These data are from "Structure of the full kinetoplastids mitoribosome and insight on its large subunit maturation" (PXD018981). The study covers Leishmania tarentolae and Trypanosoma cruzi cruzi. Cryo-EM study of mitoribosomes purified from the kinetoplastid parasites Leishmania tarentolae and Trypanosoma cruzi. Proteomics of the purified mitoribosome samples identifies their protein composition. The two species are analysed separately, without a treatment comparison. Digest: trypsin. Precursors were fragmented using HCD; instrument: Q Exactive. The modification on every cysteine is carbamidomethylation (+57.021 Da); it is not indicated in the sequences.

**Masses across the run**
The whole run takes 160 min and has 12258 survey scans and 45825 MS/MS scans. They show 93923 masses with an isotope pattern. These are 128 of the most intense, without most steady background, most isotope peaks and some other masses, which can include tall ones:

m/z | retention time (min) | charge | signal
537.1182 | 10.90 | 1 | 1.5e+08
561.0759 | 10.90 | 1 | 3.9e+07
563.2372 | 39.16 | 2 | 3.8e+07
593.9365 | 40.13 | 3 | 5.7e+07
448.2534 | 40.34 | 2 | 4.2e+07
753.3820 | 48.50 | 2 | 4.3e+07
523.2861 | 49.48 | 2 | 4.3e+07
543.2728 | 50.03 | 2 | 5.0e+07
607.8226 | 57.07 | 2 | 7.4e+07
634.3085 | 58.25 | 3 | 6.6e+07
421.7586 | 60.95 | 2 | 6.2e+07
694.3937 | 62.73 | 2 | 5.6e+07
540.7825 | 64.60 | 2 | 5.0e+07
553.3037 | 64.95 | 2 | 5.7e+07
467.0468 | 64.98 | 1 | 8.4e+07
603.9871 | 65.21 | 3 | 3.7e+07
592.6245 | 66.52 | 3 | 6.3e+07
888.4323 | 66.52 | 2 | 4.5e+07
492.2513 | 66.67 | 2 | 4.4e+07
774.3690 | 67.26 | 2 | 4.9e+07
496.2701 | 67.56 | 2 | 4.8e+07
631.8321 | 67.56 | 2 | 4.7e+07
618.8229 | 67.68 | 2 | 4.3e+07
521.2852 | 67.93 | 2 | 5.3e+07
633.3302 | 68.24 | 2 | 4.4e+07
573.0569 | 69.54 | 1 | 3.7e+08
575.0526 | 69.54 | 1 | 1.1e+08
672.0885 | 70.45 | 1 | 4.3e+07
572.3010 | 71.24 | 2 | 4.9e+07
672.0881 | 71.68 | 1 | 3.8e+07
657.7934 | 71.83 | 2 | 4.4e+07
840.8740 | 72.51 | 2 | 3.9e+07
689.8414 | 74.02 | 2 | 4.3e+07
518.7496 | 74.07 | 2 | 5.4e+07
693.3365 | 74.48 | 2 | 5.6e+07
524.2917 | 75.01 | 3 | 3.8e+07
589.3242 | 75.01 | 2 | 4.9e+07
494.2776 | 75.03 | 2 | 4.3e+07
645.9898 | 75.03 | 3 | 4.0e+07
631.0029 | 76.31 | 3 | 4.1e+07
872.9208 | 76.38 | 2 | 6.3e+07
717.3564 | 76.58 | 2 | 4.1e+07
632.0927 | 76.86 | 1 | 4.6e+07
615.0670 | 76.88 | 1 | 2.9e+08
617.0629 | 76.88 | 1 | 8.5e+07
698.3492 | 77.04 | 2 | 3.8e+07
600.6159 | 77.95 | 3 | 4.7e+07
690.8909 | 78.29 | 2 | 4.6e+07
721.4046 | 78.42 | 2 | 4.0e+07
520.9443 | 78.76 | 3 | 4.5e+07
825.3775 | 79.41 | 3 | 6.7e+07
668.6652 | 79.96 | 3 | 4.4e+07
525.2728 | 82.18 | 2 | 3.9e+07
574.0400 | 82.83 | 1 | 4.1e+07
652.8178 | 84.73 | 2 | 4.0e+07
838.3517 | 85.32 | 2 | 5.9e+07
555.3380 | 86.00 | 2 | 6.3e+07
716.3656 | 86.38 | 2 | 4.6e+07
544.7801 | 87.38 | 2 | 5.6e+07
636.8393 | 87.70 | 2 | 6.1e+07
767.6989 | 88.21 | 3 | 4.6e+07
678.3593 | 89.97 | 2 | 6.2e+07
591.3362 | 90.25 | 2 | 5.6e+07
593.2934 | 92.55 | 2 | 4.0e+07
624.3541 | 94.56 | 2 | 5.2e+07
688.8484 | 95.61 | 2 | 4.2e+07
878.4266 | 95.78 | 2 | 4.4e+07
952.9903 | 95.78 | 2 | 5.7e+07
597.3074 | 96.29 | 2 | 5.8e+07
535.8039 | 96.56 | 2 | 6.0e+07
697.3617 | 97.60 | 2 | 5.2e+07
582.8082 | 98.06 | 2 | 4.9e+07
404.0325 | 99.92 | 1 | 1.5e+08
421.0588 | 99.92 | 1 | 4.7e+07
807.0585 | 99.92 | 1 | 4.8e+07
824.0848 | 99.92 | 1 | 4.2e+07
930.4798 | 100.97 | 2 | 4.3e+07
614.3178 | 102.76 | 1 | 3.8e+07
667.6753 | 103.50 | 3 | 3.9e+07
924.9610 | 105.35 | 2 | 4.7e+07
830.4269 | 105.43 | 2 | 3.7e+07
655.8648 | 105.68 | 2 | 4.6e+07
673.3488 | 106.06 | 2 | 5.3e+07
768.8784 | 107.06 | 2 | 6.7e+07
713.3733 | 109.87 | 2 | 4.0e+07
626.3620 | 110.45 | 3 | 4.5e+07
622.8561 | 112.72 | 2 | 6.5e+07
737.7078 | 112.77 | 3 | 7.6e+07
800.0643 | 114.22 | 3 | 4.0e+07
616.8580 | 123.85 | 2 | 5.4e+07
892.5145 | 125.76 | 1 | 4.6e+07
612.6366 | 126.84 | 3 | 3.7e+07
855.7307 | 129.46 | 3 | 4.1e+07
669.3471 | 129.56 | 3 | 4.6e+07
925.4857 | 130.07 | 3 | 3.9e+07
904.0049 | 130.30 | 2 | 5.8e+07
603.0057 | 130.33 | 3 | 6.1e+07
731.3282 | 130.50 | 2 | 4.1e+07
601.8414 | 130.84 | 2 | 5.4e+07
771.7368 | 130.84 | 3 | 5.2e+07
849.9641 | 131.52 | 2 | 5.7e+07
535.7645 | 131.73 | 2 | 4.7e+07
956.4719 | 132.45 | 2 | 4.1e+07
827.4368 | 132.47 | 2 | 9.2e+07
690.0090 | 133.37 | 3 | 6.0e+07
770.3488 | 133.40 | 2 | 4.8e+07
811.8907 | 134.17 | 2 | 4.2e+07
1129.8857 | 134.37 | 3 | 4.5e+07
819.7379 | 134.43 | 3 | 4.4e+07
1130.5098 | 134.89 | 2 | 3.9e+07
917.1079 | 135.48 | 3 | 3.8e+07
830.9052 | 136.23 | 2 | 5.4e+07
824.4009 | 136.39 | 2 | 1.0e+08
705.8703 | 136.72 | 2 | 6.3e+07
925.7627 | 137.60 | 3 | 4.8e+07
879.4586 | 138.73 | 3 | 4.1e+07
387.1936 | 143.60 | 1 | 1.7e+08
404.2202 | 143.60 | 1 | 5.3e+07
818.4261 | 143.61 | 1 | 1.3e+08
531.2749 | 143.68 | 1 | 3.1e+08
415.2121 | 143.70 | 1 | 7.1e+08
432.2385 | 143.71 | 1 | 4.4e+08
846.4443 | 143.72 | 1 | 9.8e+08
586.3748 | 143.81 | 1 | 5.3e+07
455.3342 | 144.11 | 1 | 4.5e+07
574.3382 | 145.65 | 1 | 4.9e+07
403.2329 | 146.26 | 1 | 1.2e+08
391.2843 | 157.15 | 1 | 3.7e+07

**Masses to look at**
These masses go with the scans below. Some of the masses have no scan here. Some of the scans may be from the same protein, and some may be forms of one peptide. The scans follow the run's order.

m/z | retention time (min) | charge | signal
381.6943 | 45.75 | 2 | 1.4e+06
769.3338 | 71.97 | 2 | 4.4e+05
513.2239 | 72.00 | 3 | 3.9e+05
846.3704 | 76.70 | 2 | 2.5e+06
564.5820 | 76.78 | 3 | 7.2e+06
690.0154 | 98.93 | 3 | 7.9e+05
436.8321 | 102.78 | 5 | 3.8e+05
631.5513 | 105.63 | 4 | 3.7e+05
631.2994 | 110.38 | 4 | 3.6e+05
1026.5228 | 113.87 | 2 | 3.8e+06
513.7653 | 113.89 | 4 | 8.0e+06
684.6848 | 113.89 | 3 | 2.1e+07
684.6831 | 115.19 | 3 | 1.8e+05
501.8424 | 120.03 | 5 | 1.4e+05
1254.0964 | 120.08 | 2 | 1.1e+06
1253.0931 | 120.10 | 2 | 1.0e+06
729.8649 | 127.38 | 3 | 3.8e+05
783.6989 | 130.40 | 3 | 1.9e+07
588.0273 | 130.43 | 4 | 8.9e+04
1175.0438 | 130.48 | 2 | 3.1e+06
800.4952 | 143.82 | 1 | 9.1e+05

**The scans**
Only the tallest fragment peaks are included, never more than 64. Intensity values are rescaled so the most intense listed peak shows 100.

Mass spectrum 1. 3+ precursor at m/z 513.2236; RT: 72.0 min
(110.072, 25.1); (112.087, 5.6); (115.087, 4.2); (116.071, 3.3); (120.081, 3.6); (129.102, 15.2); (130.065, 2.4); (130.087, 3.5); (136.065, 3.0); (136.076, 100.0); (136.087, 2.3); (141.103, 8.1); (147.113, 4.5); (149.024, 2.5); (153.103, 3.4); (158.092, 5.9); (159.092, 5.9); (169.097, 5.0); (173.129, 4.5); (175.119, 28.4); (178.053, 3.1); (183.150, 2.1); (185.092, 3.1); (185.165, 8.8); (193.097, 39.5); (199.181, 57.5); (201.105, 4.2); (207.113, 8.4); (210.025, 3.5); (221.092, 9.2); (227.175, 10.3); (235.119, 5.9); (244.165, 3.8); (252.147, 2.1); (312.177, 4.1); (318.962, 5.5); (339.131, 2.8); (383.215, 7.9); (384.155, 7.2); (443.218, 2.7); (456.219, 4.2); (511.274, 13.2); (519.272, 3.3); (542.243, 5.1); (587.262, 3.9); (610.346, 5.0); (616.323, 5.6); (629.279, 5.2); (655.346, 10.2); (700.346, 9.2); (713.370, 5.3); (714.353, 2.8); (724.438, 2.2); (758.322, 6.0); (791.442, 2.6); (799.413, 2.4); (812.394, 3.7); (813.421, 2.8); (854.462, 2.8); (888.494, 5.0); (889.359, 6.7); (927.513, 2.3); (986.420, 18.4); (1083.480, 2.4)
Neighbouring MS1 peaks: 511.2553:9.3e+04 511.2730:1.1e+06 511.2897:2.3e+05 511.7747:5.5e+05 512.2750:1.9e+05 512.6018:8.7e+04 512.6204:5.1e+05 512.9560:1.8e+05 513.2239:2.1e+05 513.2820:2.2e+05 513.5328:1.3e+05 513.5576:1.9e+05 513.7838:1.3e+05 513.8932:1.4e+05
Best match: GYYAPPMEGEHMR
Estimated confidence: 98%
Fragment assignments:
m/z 110.072: immonium H
m/z 112.087: immonium R-NH3
m/z 136.076: immonium Y
m/z 141.103: internal AP-CO
m/z 158.092: y1-NH3
m/z 169.097: internal AP
m/z 175.119: y1
m/z 193.097: a2
m/z 221.092: b2
m/z 384.155: b3
m/z 443.218: y3
m/z 542.243: y9++
m/z 629.279: y5
m/z 758.322: y6
m/z 889.359: y7
m/z 986.420: y8
m/z 1083.480: y9

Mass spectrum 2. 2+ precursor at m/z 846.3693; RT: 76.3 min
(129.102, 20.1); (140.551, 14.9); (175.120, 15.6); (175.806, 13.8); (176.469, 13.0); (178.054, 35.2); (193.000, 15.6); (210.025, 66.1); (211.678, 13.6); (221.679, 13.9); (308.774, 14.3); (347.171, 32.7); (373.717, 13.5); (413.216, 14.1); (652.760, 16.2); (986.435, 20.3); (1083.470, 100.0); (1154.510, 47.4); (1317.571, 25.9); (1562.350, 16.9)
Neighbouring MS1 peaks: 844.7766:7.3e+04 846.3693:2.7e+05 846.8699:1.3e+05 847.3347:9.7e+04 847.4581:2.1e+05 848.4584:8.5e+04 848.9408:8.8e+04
Best match: GPGYYAPPMEGEHMR
Estimated confidence: 90%
Fragment assignments:
m/z 175.120: y1
m/z 1083.470: y9
m/z 1154.510: y10
m/z 1317.571: y11

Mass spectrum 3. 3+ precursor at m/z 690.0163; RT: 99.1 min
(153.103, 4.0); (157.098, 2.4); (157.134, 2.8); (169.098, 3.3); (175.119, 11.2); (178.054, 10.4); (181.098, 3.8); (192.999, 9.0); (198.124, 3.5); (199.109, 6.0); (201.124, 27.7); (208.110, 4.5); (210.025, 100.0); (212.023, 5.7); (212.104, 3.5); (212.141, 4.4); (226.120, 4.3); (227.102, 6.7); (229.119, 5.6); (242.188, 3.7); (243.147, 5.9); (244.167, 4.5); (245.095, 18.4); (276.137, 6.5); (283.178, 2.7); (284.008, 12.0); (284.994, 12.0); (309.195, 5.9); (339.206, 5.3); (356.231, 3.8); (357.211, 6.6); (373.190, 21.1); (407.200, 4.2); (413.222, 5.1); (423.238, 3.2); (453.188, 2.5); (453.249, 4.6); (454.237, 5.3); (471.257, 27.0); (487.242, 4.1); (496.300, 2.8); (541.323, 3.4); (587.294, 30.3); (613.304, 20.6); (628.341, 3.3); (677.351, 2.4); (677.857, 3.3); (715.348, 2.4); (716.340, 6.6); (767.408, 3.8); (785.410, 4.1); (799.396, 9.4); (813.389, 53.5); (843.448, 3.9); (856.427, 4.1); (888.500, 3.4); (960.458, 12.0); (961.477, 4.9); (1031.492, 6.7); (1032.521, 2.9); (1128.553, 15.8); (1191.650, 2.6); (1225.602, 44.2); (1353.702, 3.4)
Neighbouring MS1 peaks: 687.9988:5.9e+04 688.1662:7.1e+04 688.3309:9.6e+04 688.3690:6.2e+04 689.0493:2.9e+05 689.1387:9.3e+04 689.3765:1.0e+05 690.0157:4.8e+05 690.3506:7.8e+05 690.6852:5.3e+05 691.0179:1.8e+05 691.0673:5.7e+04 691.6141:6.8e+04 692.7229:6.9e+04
Best match: DLKNPM[Oxidation]KPPAFPEPWER
Estimated confidence: 99%
Fragment assignments:
m/z 169.098: internal PA
m/z 175.119: y1
m/z 199.109: internal PE-CO
m/z 201.124: a2
m/z 212.104: internal NP
m/z 227.102: internal PE
m/z 229.119: b2
m/z 242.188: internal LK
m/z 243.147: internal KN
m/z 245.095: internal PM[Oxidation]
m/z 276.137: internal M[Oxidation]K
m/z 339.206: b3-H2O
m/z 356.231: internal LKN
m/z 357.211: b3
m/z 373.190: internal PM[Oxidation]K
m/z 407.200: y6++
m/z 413.222: b7-H2O++
m/z 453.249: b4-H2O
m/z 454.237: b4-NH3
m/z 471.257: b4
m/z 587.294: y4
m/z 613.304: y10++
m/z 628.341: b11++
m/z 677.351: y11++
m/z 677.857: y11++ isotope
m/z 715.348: b6
m/z 716.340: y5
m/z 799.396: y13++
m/z 813.389: y6
m/z 843.448: b7
m/z 856.427: y14++
m/z 960.458: y7
m/z 1031.492: y8
m/z 1128.553: y9
m/z 1191.650: b11-CH4SO
m/z 1225.602: y10
m/z 1353.702: y11

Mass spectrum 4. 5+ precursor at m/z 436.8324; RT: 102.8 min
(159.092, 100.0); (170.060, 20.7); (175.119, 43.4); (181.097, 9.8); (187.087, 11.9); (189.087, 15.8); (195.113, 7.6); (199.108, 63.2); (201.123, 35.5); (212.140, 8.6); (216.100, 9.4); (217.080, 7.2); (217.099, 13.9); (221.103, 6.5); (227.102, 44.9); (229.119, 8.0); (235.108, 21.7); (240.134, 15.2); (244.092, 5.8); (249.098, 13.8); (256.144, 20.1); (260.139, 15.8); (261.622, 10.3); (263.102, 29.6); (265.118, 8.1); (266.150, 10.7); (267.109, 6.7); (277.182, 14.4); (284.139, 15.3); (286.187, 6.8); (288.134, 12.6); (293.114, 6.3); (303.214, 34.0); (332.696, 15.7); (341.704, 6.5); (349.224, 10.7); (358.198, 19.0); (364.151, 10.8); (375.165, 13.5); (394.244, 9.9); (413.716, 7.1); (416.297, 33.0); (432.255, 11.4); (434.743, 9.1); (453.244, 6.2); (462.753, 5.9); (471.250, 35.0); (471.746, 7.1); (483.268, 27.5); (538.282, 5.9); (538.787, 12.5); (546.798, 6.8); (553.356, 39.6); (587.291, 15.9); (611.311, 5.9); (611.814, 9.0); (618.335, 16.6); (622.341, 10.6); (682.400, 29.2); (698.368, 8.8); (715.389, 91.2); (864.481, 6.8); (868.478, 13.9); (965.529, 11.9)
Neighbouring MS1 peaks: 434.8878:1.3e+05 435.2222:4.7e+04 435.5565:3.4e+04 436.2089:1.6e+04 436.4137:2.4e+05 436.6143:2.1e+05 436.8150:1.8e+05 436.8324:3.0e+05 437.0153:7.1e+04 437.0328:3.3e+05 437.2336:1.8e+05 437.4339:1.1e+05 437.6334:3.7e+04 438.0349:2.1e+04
Best match: DLKNPMKPPAFPEPWERK
Estimated confidence: 99%
Fragment assignments:
m/z 159.092: immonium W
m/z 201.123: a2
m/z 229.119: b2
m/z 266.150: internal PPA
m/z 286.187: y2-NH3
m/z 303.214: y2
m/z 358.198: y5++
m/z 394.244: internal KPPA
m/z 413.716: y6-H2O++
m/z 432.255: y3
m/z 453.244: b4-H2O
m/z 462.753: b8++
m/z 471.250: b4
m/z 538.282: y13+++
m/z 546.798: b10++
m/z 611.814: b11-NH3++
m/z 618.335: y4
m/z 622.341: internal PMKPPA
m/z 698.368: y5-NH3
m/z 715.389: y5

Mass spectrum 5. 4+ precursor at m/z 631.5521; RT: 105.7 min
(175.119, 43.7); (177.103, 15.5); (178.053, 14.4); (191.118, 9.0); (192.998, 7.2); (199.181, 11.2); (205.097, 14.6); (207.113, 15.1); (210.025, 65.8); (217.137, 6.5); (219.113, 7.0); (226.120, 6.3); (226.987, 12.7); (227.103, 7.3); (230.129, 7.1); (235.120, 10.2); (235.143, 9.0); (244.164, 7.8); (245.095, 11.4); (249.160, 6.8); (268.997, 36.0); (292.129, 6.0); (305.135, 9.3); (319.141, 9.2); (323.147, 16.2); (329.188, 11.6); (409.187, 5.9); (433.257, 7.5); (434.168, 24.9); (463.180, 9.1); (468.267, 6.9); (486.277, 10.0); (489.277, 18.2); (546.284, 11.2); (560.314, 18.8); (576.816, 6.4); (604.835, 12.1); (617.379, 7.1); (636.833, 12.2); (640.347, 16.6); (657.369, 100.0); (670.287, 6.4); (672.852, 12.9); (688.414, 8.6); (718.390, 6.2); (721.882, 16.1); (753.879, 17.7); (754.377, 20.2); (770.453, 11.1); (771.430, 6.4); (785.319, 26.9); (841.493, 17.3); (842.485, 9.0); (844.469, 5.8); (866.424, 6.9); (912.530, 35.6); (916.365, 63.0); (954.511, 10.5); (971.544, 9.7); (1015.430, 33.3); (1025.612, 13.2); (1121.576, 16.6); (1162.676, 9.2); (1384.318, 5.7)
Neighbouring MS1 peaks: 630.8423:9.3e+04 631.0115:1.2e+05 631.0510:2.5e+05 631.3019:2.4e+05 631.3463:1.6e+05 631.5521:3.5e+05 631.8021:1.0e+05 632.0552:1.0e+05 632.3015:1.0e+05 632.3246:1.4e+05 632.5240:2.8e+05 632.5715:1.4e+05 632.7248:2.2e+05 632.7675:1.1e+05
Best match: GQHPSYDMVYAGPM[Oxidation]PEIFPGRR selected as M+2
Estimated confidence: 90%
Fragment assignments:
m/z 175.119: y1
m/z 226.120: internal AGP
m/z 292.129: internal YAG
m/z 305.135: b3-H2O
m/z 323.147: b3
m/z 463.180: internal PSYD
m/z 468.267: y4-NH3
m/z 486.277: y8++
m/z 604.835: y11-CH4SO++
m/z 636.833: y11++
m/z 670.287: b6
m/z 721.882: y13-CH4SO++
m/z 753.879: y13++
m/z 754.377: y13++ isotope
m/z 785.319: b7
m/z 916.365: b8
m/z 954.511: y8-NH3
m/z 971.544: y8
m/z 1015.430: b9

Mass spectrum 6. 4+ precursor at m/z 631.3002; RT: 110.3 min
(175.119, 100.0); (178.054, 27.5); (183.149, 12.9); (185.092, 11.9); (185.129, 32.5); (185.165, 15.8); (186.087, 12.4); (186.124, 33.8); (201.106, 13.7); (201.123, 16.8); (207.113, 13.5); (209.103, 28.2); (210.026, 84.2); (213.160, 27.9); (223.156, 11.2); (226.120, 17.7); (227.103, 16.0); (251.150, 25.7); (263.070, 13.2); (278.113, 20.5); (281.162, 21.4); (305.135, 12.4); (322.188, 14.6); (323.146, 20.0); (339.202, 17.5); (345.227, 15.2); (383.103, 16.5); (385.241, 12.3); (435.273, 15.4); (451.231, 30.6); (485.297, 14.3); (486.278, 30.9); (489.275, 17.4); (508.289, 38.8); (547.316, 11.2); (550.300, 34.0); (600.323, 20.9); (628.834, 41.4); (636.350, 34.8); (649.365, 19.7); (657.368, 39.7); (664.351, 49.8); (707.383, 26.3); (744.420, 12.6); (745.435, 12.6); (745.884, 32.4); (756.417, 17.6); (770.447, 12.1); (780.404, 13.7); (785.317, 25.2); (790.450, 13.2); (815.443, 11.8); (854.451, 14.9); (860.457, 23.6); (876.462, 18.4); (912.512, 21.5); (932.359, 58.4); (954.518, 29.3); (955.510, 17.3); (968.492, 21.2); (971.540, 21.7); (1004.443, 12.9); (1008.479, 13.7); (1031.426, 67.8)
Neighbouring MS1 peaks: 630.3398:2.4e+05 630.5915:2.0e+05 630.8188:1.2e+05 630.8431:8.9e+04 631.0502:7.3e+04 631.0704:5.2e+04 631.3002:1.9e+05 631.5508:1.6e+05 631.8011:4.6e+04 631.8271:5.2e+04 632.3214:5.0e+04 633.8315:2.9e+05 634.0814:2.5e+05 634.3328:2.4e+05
Best match: GQHPSYDM[Oxidation]VYAGPMPEIFPGRR selected as M+1
Estimated confidence: 99%
Fragment assignments:
m/z 175.119: y1
m/z 186.087: b2
m/z 226.120: internal AGP
m/z 305.135: b3-H2O
m/z 323.146: b3
m/z 485.297: y4
m/z 486.278: y8++
m/z 600.323: y10++
m/z 628.834: y11++
m/z 664.351: y12++
m/z 745.884: y13++
m/z 785.317: b7
m/z 932.359: b8
m/z 954.518: y8-NH3
m/z 971.540: y8
m/z 1031.426: b9

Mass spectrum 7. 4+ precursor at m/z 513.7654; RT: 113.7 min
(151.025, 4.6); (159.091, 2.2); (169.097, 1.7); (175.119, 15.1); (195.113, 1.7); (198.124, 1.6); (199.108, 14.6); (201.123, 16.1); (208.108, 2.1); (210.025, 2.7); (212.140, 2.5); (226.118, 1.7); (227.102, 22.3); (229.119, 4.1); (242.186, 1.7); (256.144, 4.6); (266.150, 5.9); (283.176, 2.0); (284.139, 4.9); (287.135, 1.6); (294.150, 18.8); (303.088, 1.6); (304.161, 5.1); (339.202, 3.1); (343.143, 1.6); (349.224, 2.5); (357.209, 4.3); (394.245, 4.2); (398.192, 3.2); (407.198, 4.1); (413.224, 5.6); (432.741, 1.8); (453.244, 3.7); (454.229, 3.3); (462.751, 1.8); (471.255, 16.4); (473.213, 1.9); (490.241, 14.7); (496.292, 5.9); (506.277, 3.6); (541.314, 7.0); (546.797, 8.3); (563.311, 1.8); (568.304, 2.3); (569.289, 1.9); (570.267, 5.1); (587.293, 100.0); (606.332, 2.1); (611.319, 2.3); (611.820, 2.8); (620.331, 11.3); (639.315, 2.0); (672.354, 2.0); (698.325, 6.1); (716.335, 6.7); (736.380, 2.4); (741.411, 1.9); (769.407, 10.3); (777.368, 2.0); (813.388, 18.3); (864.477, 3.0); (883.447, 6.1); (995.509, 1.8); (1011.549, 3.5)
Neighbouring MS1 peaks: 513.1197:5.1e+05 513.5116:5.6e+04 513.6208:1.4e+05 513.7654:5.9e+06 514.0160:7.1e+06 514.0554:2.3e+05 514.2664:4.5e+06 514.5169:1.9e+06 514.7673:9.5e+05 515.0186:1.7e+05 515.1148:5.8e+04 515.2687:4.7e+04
Against scan 3, the neutral mass is about 15.99 Da lighter. Shared peaks include that scan's b2, b3, b4, y1, y4, y5, y6 and y6++. Moved by the same mass, divided by the ion's charge: that scan's b11++ to 620.331.
Best match: DLKNPMKPPAFPEPWER
Estimated confidence: 99%
Fragment assignments:
m/z 159.091: immonium W
m/z 169.097: internal PA
m/z 175.119: y1
m/z 195.113: internal PP
m/z 199.108: internal PE-CO
m/z 201.123: a2
m/z 227.102: internal PE
m/z 229.119: b2
m/z 242.186: internal LK
m/z 256.144: internal PW-CO
m/z 266.150: internal PPA
m/z 284.139: internal PW
m/z 287.135: y2-NH3
m/z 294.150: y4++
m/z 304.161: y2
m/z 339.202: b3-H2O
m/z 343.143: internal NPM
m/z 357.209: b3
m/z 394.245: internal KPPA
m/z 398.192: y6-H2O++
m/z 407.198: y6++
m/z 453.244: b4-H2O
m/z 454.229: b4-NH3
m/z 462.751: b8++
m/z 471.255: b4
m/z 473.213: y3-NH3
m/z 490.241: y3
m/z 546.797: b10++
m/z 568.304: b5
m/z 570.267: y4-NH3
m/z 587.293: y4
m/z 611.319: b11-H2O++
m/z 611.820: b11-NH3++
m/z 620.331: b11++
m/z 639.315: internal PPAFPE
m/z 698.325: y5-H2O
m/z 716.335: y5
m/z 813.388: y6

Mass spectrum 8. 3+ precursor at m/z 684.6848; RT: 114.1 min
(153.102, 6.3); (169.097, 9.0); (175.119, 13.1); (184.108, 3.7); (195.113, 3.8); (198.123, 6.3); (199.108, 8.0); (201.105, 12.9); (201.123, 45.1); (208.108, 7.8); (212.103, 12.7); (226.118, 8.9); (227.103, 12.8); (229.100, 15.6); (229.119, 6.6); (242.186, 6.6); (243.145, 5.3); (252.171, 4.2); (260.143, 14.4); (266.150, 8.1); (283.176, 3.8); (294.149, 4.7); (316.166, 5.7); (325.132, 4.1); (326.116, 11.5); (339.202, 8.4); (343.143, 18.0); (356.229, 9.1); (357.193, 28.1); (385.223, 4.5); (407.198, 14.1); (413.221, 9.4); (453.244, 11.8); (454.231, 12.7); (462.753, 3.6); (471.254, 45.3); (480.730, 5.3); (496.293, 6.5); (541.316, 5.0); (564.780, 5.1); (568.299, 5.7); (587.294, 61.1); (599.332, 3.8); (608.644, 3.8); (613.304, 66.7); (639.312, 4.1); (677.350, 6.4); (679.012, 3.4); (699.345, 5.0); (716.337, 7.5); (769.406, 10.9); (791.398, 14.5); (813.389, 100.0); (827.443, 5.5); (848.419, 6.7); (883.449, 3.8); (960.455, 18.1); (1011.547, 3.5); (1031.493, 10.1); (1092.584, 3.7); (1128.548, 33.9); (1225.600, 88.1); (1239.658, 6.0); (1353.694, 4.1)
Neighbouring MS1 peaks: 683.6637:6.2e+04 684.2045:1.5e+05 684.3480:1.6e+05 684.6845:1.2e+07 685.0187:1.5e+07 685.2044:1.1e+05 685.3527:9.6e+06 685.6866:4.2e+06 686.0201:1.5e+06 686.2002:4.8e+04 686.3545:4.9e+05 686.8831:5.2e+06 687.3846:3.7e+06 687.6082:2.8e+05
The same neutral mass as scan 7, at another charge and at about the same time. Shared peaks include that scan's b4, b8++, y1, y4, y4++, y5, y6 and y6++.
Best match: DLKNPMKPPAFPEPWER
Estimated confidence: 99%
Fragment assignments:
m/z 169.097: internal PA
m/z 175.119: y1
m/z 184.108: internal NP-CO
m/z 195.113: internal PP
m/z 199.108: internal PE-CO
m/z 201.105: internal PM-CO
m/z 201.123: a2
m/z 212.103: internal NP
m/z 227.103: internal PE
m/z 229.100: internal PM
m/z 229.119: b2
m/z 242.186: internal LK
m/z 243.145: internal KN
m/z 260.143: internal MK
m/z 266.150: internal PPA
m/z 294.149: y4++
m/z 316.166: internal PAF
m/z 339.202: b3-H2O
m/z 343.143: internal NPM
m/z 356.229: internal LKN
m/z 357.193: internal PMK
m/z 407.198: y6++
m/z 413.221: internal PPAF
m/z 453.244: b4-H2O
m/z 454.231: b4-NH3
m/z 462.753: b8++
m/z 471.254: b4
m/z 480.730: y7++
m/z 564.780: y9++
m/z 587.294: y4
m/z 608.644: y15+++
m/z 613.304: y10++
m/z 639.312: internal PPAFPE
m/z 677.350: y11++
m/z 679.012: precursor-NH3+++
m/z 699.345: b6
m/z 716.337: y5
m/z 791.398: y13++
m/z 813.389: y6
m/z 827.443: b7
m/z 848.419: y14++
m/z 960.455: y7
m/z 1031.493: y8
m/z 1092.584: b10
m/z 1128.548: y9
m/z 1225.600: y10
m/z 1239.658: b11
m/z 1353.694: y11

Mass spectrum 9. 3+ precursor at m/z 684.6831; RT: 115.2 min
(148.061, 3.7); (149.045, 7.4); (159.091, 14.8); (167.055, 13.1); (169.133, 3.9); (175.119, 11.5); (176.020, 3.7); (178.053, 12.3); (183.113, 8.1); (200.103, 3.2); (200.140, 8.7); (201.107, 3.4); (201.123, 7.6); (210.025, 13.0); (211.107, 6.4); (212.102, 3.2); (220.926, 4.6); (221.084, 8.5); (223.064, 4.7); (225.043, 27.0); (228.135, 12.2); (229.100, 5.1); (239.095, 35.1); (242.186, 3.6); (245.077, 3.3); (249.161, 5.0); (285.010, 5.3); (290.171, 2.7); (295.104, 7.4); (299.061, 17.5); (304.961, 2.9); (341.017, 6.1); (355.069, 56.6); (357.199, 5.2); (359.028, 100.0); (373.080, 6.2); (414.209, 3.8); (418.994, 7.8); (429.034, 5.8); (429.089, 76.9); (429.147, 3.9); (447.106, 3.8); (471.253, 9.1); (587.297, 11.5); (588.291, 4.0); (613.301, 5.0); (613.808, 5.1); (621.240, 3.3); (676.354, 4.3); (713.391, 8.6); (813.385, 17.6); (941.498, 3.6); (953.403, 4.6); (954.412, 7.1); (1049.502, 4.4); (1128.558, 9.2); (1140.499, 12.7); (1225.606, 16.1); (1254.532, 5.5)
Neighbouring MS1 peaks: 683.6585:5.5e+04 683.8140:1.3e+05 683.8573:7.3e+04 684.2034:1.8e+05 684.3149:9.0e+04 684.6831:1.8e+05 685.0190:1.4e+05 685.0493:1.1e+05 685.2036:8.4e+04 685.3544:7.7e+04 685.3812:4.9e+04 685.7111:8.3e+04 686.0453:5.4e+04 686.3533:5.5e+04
Same neutral mass as scan 7, at another charge. Recurring here: that scan's b4, y1, y4 and y6.
Best match: DLKNPMKPPAFPEPWER
Estimated confidence: 90%
Fragment assignments:
m/z 159.091: immonium W
m/z 175.119: y1
m/z 201.123: a2
m/z 211.107: b2-H2O
m/z 471.253: b4
m/z 587.297: y4
m/z 613.301: y10++
m/z 613.808: y10++ isotope
m/z 813.385: y6
m/z 1128.558: y9
m/z 1225.606: y10

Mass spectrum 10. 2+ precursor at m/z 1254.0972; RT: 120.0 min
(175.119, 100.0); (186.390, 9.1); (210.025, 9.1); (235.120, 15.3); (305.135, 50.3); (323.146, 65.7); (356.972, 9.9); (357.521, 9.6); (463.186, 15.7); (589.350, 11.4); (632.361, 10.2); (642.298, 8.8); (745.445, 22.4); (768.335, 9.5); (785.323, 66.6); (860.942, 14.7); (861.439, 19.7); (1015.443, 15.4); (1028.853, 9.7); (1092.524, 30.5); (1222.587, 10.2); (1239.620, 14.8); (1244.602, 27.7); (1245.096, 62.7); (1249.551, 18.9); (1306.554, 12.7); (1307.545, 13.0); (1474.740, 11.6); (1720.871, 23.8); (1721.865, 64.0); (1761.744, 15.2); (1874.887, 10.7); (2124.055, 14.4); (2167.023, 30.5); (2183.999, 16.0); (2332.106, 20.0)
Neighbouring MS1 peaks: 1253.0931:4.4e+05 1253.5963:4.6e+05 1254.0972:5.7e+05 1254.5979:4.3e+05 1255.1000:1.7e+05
Best match: GQHPSYDMVYAGPMPEIFPGRR selected as M+2
Estimated confidence: 90%
Fragment assignments:
m/z 175.119: y1
m/z 235.120: internal HP
m/z 305.135: b3-H2O
m/z 323.146: b3
m/z 463.186: internal PSYD
m/z 632.361: y5
m/z 745.445: y6
m/z 785.323: b7
m/z 860.942: y15++
m/z 861.439: y15++ isotope
m/z 1015.443: b9
m/z 1239.620: y11-NH3
m/z 1244.602: precursor-NH3++
m/z 1245.096: precursor-NH3++ isotope
m/z 1249.551: b11
m/z 1306.554: b12
m/z 1720.871: y15
m/z 1721.865: y15 isotope

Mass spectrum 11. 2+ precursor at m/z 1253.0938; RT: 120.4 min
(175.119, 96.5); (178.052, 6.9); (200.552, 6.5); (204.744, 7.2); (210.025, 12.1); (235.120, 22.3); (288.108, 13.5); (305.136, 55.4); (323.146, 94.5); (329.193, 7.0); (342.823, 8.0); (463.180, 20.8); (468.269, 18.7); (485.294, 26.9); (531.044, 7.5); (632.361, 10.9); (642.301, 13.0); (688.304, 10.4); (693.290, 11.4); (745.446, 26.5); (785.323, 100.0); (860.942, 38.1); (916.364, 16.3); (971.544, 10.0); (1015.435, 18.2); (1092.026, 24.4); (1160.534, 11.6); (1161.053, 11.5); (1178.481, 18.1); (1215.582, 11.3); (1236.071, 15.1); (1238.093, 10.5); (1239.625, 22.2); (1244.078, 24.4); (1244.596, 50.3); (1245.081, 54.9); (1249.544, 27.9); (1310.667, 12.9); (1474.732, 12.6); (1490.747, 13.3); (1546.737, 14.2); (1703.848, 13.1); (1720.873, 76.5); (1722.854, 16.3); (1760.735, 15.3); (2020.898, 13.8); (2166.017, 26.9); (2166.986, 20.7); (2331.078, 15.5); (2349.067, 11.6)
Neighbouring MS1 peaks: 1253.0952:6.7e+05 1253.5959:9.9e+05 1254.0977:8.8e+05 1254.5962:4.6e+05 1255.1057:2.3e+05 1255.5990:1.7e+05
Best match: GQHPSYDMVYAGPMPEIFPGRR
Estimated confidence: 99%
Fragment assignments:
m/z 175.119: y1
m/z 235.120: internal HP
m/z 305.136: b3-H2O
m/z 323.146: b3
m/z 463.180: internal PSYD
m/z 468.269: y4-NH3
m/z 485.294: y4
m/z 632.361: y5
m/z 693.290: internal PSYDMV
m/z 745.446: y6
m/z 785.323: b7
m/z 860.942: y15++
m/z 916.364: b8
m/z 971.544: y8
m/z 1015.435: b9
m/z 1092.026: y19++
m/z 1178.481: b10
m/z 1215.582: y21-H2O++
m/z 1239.625: y11-NH3
m/z 1244.078: precursor-H2O++
m/z 1244.596: precursor-NH3++
m/z 1249.544: b11
m/z 1310.667: y12-NH3
m/z 1490.747: y13
m/z 1703.848: y15-NH3
m/z 1720.873: y15
m/z 1760.735: b16
m/z 2020.898: b18
m/z 2166.017: y19-NH3
m/z 2331.078: b21

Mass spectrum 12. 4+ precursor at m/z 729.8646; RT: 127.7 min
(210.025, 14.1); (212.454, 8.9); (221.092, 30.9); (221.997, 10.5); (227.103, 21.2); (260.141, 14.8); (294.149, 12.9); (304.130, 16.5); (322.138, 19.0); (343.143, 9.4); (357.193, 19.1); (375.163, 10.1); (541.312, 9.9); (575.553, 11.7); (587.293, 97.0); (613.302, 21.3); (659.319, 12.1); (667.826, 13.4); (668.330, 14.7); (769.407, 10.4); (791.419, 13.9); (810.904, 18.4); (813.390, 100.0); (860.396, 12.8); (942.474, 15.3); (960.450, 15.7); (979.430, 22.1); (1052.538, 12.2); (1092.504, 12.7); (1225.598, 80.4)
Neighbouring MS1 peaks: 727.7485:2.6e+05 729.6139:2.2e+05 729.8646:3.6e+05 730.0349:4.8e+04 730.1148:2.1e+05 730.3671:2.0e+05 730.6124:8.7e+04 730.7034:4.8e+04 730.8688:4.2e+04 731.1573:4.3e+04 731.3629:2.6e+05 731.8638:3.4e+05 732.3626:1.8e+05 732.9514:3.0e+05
Best match: GYTAEWRDLKNPMKPPAFPEPWER selected as M+1
Estimated confidence: 90%
Fragment assignments:
m/z 221.092: b2
m/z 227.103: internal PE
m/z 260.141: internal MK
m/z 294.149: y4++
m/z 304.130: b3-H2O
m/z 322.138: b3
m/z 343.143: internal NPM
m/z 357.193: internal PMK
m/z 375.163: b4-H2O
m/z 587.293: y4
m/z 613.302: y10++
m/z 659.319: b11-NH3++
m/z 667.826: b11++
m/z 668.330: b11++ isotope
m/z 813.390: y6
m/z 960.450: y7
m/z 979.430: b8
m/z 1092.504: b9
m/z 1225.598: y10

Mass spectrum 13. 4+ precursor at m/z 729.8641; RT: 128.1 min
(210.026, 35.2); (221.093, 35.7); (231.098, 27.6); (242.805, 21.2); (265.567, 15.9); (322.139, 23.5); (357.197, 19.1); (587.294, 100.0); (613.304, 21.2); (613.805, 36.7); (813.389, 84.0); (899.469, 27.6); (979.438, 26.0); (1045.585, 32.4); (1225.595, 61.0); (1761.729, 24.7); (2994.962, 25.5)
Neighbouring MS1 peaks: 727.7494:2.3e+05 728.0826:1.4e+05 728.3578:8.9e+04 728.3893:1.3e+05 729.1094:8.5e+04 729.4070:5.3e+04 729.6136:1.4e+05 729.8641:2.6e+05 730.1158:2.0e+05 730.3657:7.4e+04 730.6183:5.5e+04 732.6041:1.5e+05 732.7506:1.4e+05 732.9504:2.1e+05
Best match: GYTAEWRDLKNPMKPPAFPEPWER selected as M+1
Estimated confidence: 90%
Fragment assignments:
m/z 221.093: b2
m/z 322.139: b3
m/z 357.197: internal PMK
m/z 587.294: y4
m/z 613.304: y10++
m/z 613.805: y10++ isotope
m/z 813.389: y6
m/z 979.438: b8
m/z 1225.595: y10

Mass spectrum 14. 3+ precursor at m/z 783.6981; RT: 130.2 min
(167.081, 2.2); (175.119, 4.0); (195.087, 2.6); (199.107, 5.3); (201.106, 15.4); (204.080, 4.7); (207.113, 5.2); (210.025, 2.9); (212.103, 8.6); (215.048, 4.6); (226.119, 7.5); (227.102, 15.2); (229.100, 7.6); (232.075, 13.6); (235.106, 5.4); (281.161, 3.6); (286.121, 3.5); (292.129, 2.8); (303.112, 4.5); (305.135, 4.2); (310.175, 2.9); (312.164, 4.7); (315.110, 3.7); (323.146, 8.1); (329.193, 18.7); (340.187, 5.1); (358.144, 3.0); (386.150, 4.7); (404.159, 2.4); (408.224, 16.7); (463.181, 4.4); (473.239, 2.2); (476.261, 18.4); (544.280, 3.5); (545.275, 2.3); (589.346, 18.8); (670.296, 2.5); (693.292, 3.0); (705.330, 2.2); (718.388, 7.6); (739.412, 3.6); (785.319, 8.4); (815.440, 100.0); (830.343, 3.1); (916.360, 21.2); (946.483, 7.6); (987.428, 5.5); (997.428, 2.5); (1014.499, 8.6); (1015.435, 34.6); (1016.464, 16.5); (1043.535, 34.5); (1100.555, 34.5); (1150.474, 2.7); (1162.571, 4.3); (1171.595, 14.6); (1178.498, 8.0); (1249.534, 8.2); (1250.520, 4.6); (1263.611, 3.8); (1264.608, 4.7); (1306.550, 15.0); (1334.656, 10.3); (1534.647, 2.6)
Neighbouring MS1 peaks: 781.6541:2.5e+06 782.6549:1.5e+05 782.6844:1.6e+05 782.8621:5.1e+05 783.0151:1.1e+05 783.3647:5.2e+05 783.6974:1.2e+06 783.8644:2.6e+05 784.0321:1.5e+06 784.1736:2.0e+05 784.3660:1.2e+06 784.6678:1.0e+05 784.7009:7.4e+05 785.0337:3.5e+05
Relative to scan 11, the neutral mass is about 156.10 Da lighter. The peaks in common include that scan's b3, b7, b8, b9, b10, b11 and y1. Shifted by that mass: scan 11's y4 to 329.193 (y3 here), y5 to 476.261 (y4 here), y6 to 589.346 (y5 here), y8 to 815.440 (y7 here), y13 to 1334.656 (y12 here).
Best match: GQHPSYDMVYAGPMPEIFPGR
Estimated confidence: 99%
Fragment assignments:
m/z 175.119: y1
m/z 199.107: internal PE-CO
m/z 201.106: internal PM-CO
m/z 207.113: internal YA-CO
m/z 226.119: internal AGP
m/z 227.102: internal PE
m/z 229.100: internal PM
m/z 235.106: internal YA
m/z 286.121: internal GPM
m/z 292.129: internal YAG
m/z 305.135: b3-H2O
m/z 312.164: y3-NH3
m/z 323.146: b3
m/z 329.193: y3
m/z 340.187: internal PEI
m/z 358.144: internal MPE
m/z 408.224: y7++
m/z 463.181: internal PSYD
m/z 476.261: y4
m/z 589.346: y5
m/z 670.296: b6
m/z 693.292: internal PSYDMV
m/z 718.388: y6
m/z 785.319: b7
m/z 815.440: y7
m/z 916.360: b8
m/z 946.483: y8
m/z 987.428: a9
m/z 997.428: b9-H2O
m/z 1015.435: b9
m/z 1043.535: y9
m/z 1100.555: y10
m/z 1171.595: y11
m/z 1178.498: b10
m/z 1249.534: b11
m/z 1306.550: b12
m/z 1334.656: y12
m/z 1534.647: b14

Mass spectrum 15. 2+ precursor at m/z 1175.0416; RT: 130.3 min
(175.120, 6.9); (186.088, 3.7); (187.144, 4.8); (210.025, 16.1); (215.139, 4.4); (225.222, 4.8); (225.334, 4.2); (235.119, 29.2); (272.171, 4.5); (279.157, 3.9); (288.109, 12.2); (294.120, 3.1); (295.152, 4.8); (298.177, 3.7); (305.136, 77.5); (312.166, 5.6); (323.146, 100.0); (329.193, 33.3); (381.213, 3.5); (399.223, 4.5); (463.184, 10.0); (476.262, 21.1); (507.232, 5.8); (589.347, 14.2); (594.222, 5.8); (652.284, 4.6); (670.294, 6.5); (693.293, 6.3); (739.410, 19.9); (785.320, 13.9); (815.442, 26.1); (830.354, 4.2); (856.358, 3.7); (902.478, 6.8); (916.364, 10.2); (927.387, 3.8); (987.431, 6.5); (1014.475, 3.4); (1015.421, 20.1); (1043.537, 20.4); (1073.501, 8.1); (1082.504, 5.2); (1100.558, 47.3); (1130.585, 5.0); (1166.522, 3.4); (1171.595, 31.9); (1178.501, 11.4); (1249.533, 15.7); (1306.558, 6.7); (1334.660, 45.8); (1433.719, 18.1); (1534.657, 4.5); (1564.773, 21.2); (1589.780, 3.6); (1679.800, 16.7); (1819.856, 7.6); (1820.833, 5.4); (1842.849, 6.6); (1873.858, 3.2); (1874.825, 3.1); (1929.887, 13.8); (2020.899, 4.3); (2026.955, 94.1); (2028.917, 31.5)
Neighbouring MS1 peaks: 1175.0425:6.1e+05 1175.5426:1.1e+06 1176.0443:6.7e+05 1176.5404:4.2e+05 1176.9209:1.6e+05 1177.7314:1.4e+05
The same neutral mass as scan 14, at another charge and at about the same time. Recurring here: scan 14's y3, y4, y5, y7, y9, y10, y11 and y12.
Best match: GQHPSYDMVYAGPMPEIFPGR
Estimated confidence: 99%
Fragment assignments:
m/z 175.120: y1
m/z 186.088: b2
m/z 235.119: internal HP
m/z 295.152: a3
m/z 305.136: b3-H2O
m/z 312.166: y3-NH3
m/z 323.146: b3
m/z 329.193: y3
m/z 463.184: internal PSYD
m/z 476.262: y4
m/z 507.232: b5
m/z 589.347: y5
m/z 594.222: internal PSYDM
m/z 652.284: b6-H2O
m/z 670.294: b6
m/z 693.293: internal PSYDMV
m/z 785.320: b7
m/z 815.442: y7
m/z 916.364: b8
m/z 987.431: a9
m/z 1015.421: b9
m/z 1043.537: y9
m/z 1073.501: y19-H2O++
m/z 1082.504: y19++
m/z 1100.558: y10
m/z 1166.522: precursor-NH3++
m/z 1171.595: y11
m/z 1178.501: b10
m/z 1249.533: b11
m/z 1306.558: b12
m/z 1334.660: y12
m/z 1433.719: y13
m/z 1534.657: b14
m/z 1564.773: y14
m/z 1679.800: y15
m/z 1842.849: y16
m/z 1929.887: y17
m/z 2020.899: b18
m/z 2026.955: y18

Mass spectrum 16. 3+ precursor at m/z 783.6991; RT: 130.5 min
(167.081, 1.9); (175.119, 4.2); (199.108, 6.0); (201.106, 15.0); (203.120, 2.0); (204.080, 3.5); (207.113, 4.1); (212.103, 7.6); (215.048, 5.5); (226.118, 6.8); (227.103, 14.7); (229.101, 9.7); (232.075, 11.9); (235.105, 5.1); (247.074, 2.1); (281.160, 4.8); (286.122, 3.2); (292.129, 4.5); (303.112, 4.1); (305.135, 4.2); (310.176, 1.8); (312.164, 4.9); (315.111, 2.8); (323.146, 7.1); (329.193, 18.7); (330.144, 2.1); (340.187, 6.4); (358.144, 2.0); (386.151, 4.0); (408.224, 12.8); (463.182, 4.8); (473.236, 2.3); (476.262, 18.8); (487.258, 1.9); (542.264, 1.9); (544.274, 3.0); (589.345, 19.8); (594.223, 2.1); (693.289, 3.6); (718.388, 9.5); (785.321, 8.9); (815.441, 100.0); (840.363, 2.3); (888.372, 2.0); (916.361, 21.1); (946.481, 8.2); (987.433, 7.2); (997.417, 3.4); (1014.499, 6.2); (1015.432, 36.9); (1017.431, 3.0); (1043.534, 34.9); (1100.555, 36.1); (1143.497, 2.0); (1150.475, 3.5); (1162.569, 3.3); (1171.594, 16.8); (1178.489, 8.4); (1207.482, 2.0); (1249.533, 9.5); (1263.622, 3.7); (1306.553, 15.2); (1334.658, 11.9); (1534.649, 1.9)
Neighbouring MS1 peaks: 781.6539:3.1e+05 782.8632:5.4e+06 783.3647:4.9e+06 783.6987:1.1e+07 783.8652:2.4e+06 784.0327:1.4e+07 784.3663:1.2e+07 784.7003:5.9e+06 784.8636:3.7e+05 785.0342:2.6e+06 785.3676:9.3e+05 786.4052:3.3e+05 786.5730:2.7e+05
Same precursor as scan 14 and at about the same time. The peaks in common include that scan's y6, y7, y7++, y8, y9, y10, y11 and y12.
Best match: GQHPSYDMVYAGPMPEIFPGR
Estimated confidence: 99%
Fragment assignments:
m/z 175.119: y1
m/z 199.108: internal PE-CO
m/z 201.106: internal PM-CO
m/z 226.118: internal AGP
m/z 227.103: internal PE
m/z 229.101: internal PM
m/z 247.074: internal DM
m/z 286.122: internal GPM
m/z 292.129: internal YAG
m/z 305.135: b3-H2O
m/z 312.164: y3-NH3
m/z 323.146: b3
m/z 329.193: y3
m/z 340.187: internal PEI
m/z 358.144: internal MPE
m/z 408.224: y7++
m/z 463.182: internal PSYD
m/z 476.262: y4
m/z 487.258: internal PEIF
m/z 542.264: y10-NH3++
m/z 589.345: y5
m/z 594.223: internal PSYDM
m/z 693.289: internal PSYDMV
m/z 718.388: y6
m/z 785.321: b7
m/z 815.441: y7
m/z 888.372: a8
m/z 916.361: b8
m/z 946.481: y8
m/z 987.433: a9
m/z 997.417: b9-H2O
m/z 1015.432: b9
m/z 1043.534: y9
m/z 1100.555: y10
m/z 1171.594: y11
m/z 1178.489: b10
m/z 1249.533: b11
m/z 1306.553: b12
m/z 1334.658: y12
m/z 1534.649: b14

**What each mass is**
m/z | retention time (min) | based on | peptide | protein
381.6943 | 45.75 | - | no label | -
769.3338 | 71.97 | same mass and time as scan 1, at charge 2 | GYYAPPMEGEHMR | Uncharacterized protein (A0A640KI98)
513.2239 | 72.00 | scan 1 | GYYAPPMEGEHMR | Uncharacterized protein (A0A640KI98)
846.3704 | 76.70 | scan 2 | GPGYYAPPMEGEHMR | Uncharacterized protein (A0A640KI98)
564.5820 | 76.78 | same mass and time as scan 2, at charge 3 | GPGYYAPPMEGEHMR | Uncharacterized protein (A0A640KI98)
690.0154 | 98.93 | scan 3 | DLKNPM[Oxidation]KPPAFPEPWER | Uncharacterized protein (A0A640KI98)
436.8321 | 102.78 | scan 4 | DLKNPMKPPAFPEPWERK | Uncharacterized protein (A0A640KI98)
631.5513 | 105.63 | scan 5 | GQHPSYDMVYAGPM[Oxidation]PEIFPGRR selected as M+2 | Uncharacterized protein (A0A640KI98)
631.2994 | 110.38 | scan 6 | GQHPSYDM[Oxidation]VYAGPMPEIFPGRR selected as M+1 | Uncharacterized protein (A0A640KI98)
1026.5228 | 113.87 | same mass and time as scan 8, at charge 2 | DLKNPMKPPAFPEPWER | Uncharacterized protein (A0A640KI98)
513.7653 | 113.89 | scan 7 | DLKNPMKPPAFPEPWER | Uncharacterized protein (A0A640KI98)
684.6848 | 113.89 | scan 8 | DLKNPMKPPAFPEPWER | Uncharacterized protein (A0A640KI98)
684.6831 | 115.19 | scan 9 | DLKNPMKPPAFPEPWER | Uncharacterized protein (A0A640KI98)
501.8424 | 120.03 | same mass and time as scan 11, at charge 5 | GQHPSYDMVYAGPMPEIFPGRR | Uncharacterized protein (A0A640KI98)
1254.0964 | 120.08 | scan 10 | GQHPSYDMVYAGPMPEIFPGRR selected as M+2 | Uncharacterized protein (A0A640KI98)
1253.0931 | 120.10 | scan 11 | GQHPSYDMVYAGPMPEIFPGRR | Uncharacterized protein (A0A640KI98)
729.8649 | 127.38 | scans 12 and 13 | GYTAEWRDLKNPMKPPAFPEPWER selected as M+1 | Uncharacterized protein (A0A640KI98)
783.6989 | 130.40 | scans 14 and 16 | GQHPSYDMVYAGPMPEIFPGR | Uncharacterized protein (A0A640KI98)
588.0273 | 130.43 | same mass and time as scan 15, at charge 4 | GQHPSYDMVYAGPMPEIFPGR | Uncharacterized protein (A0A640KI98)
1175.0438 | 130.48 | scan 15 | GQHPSYDMVYAGPMPEIFPGR | Uncharacterized protein (A0A640KI98)
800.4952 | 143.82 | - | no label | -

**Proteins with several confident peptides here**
- Scans 1, 2, 3, 4, 5, 6, 7, 8, 9, 10, 11, 12, 13, 14, 15 and 16: 7 peptides of Uncharacterized protein (LtaPh_2409100, A0A640KI98). These scans cover residues 719-758 and 765-786 of its 811 residues.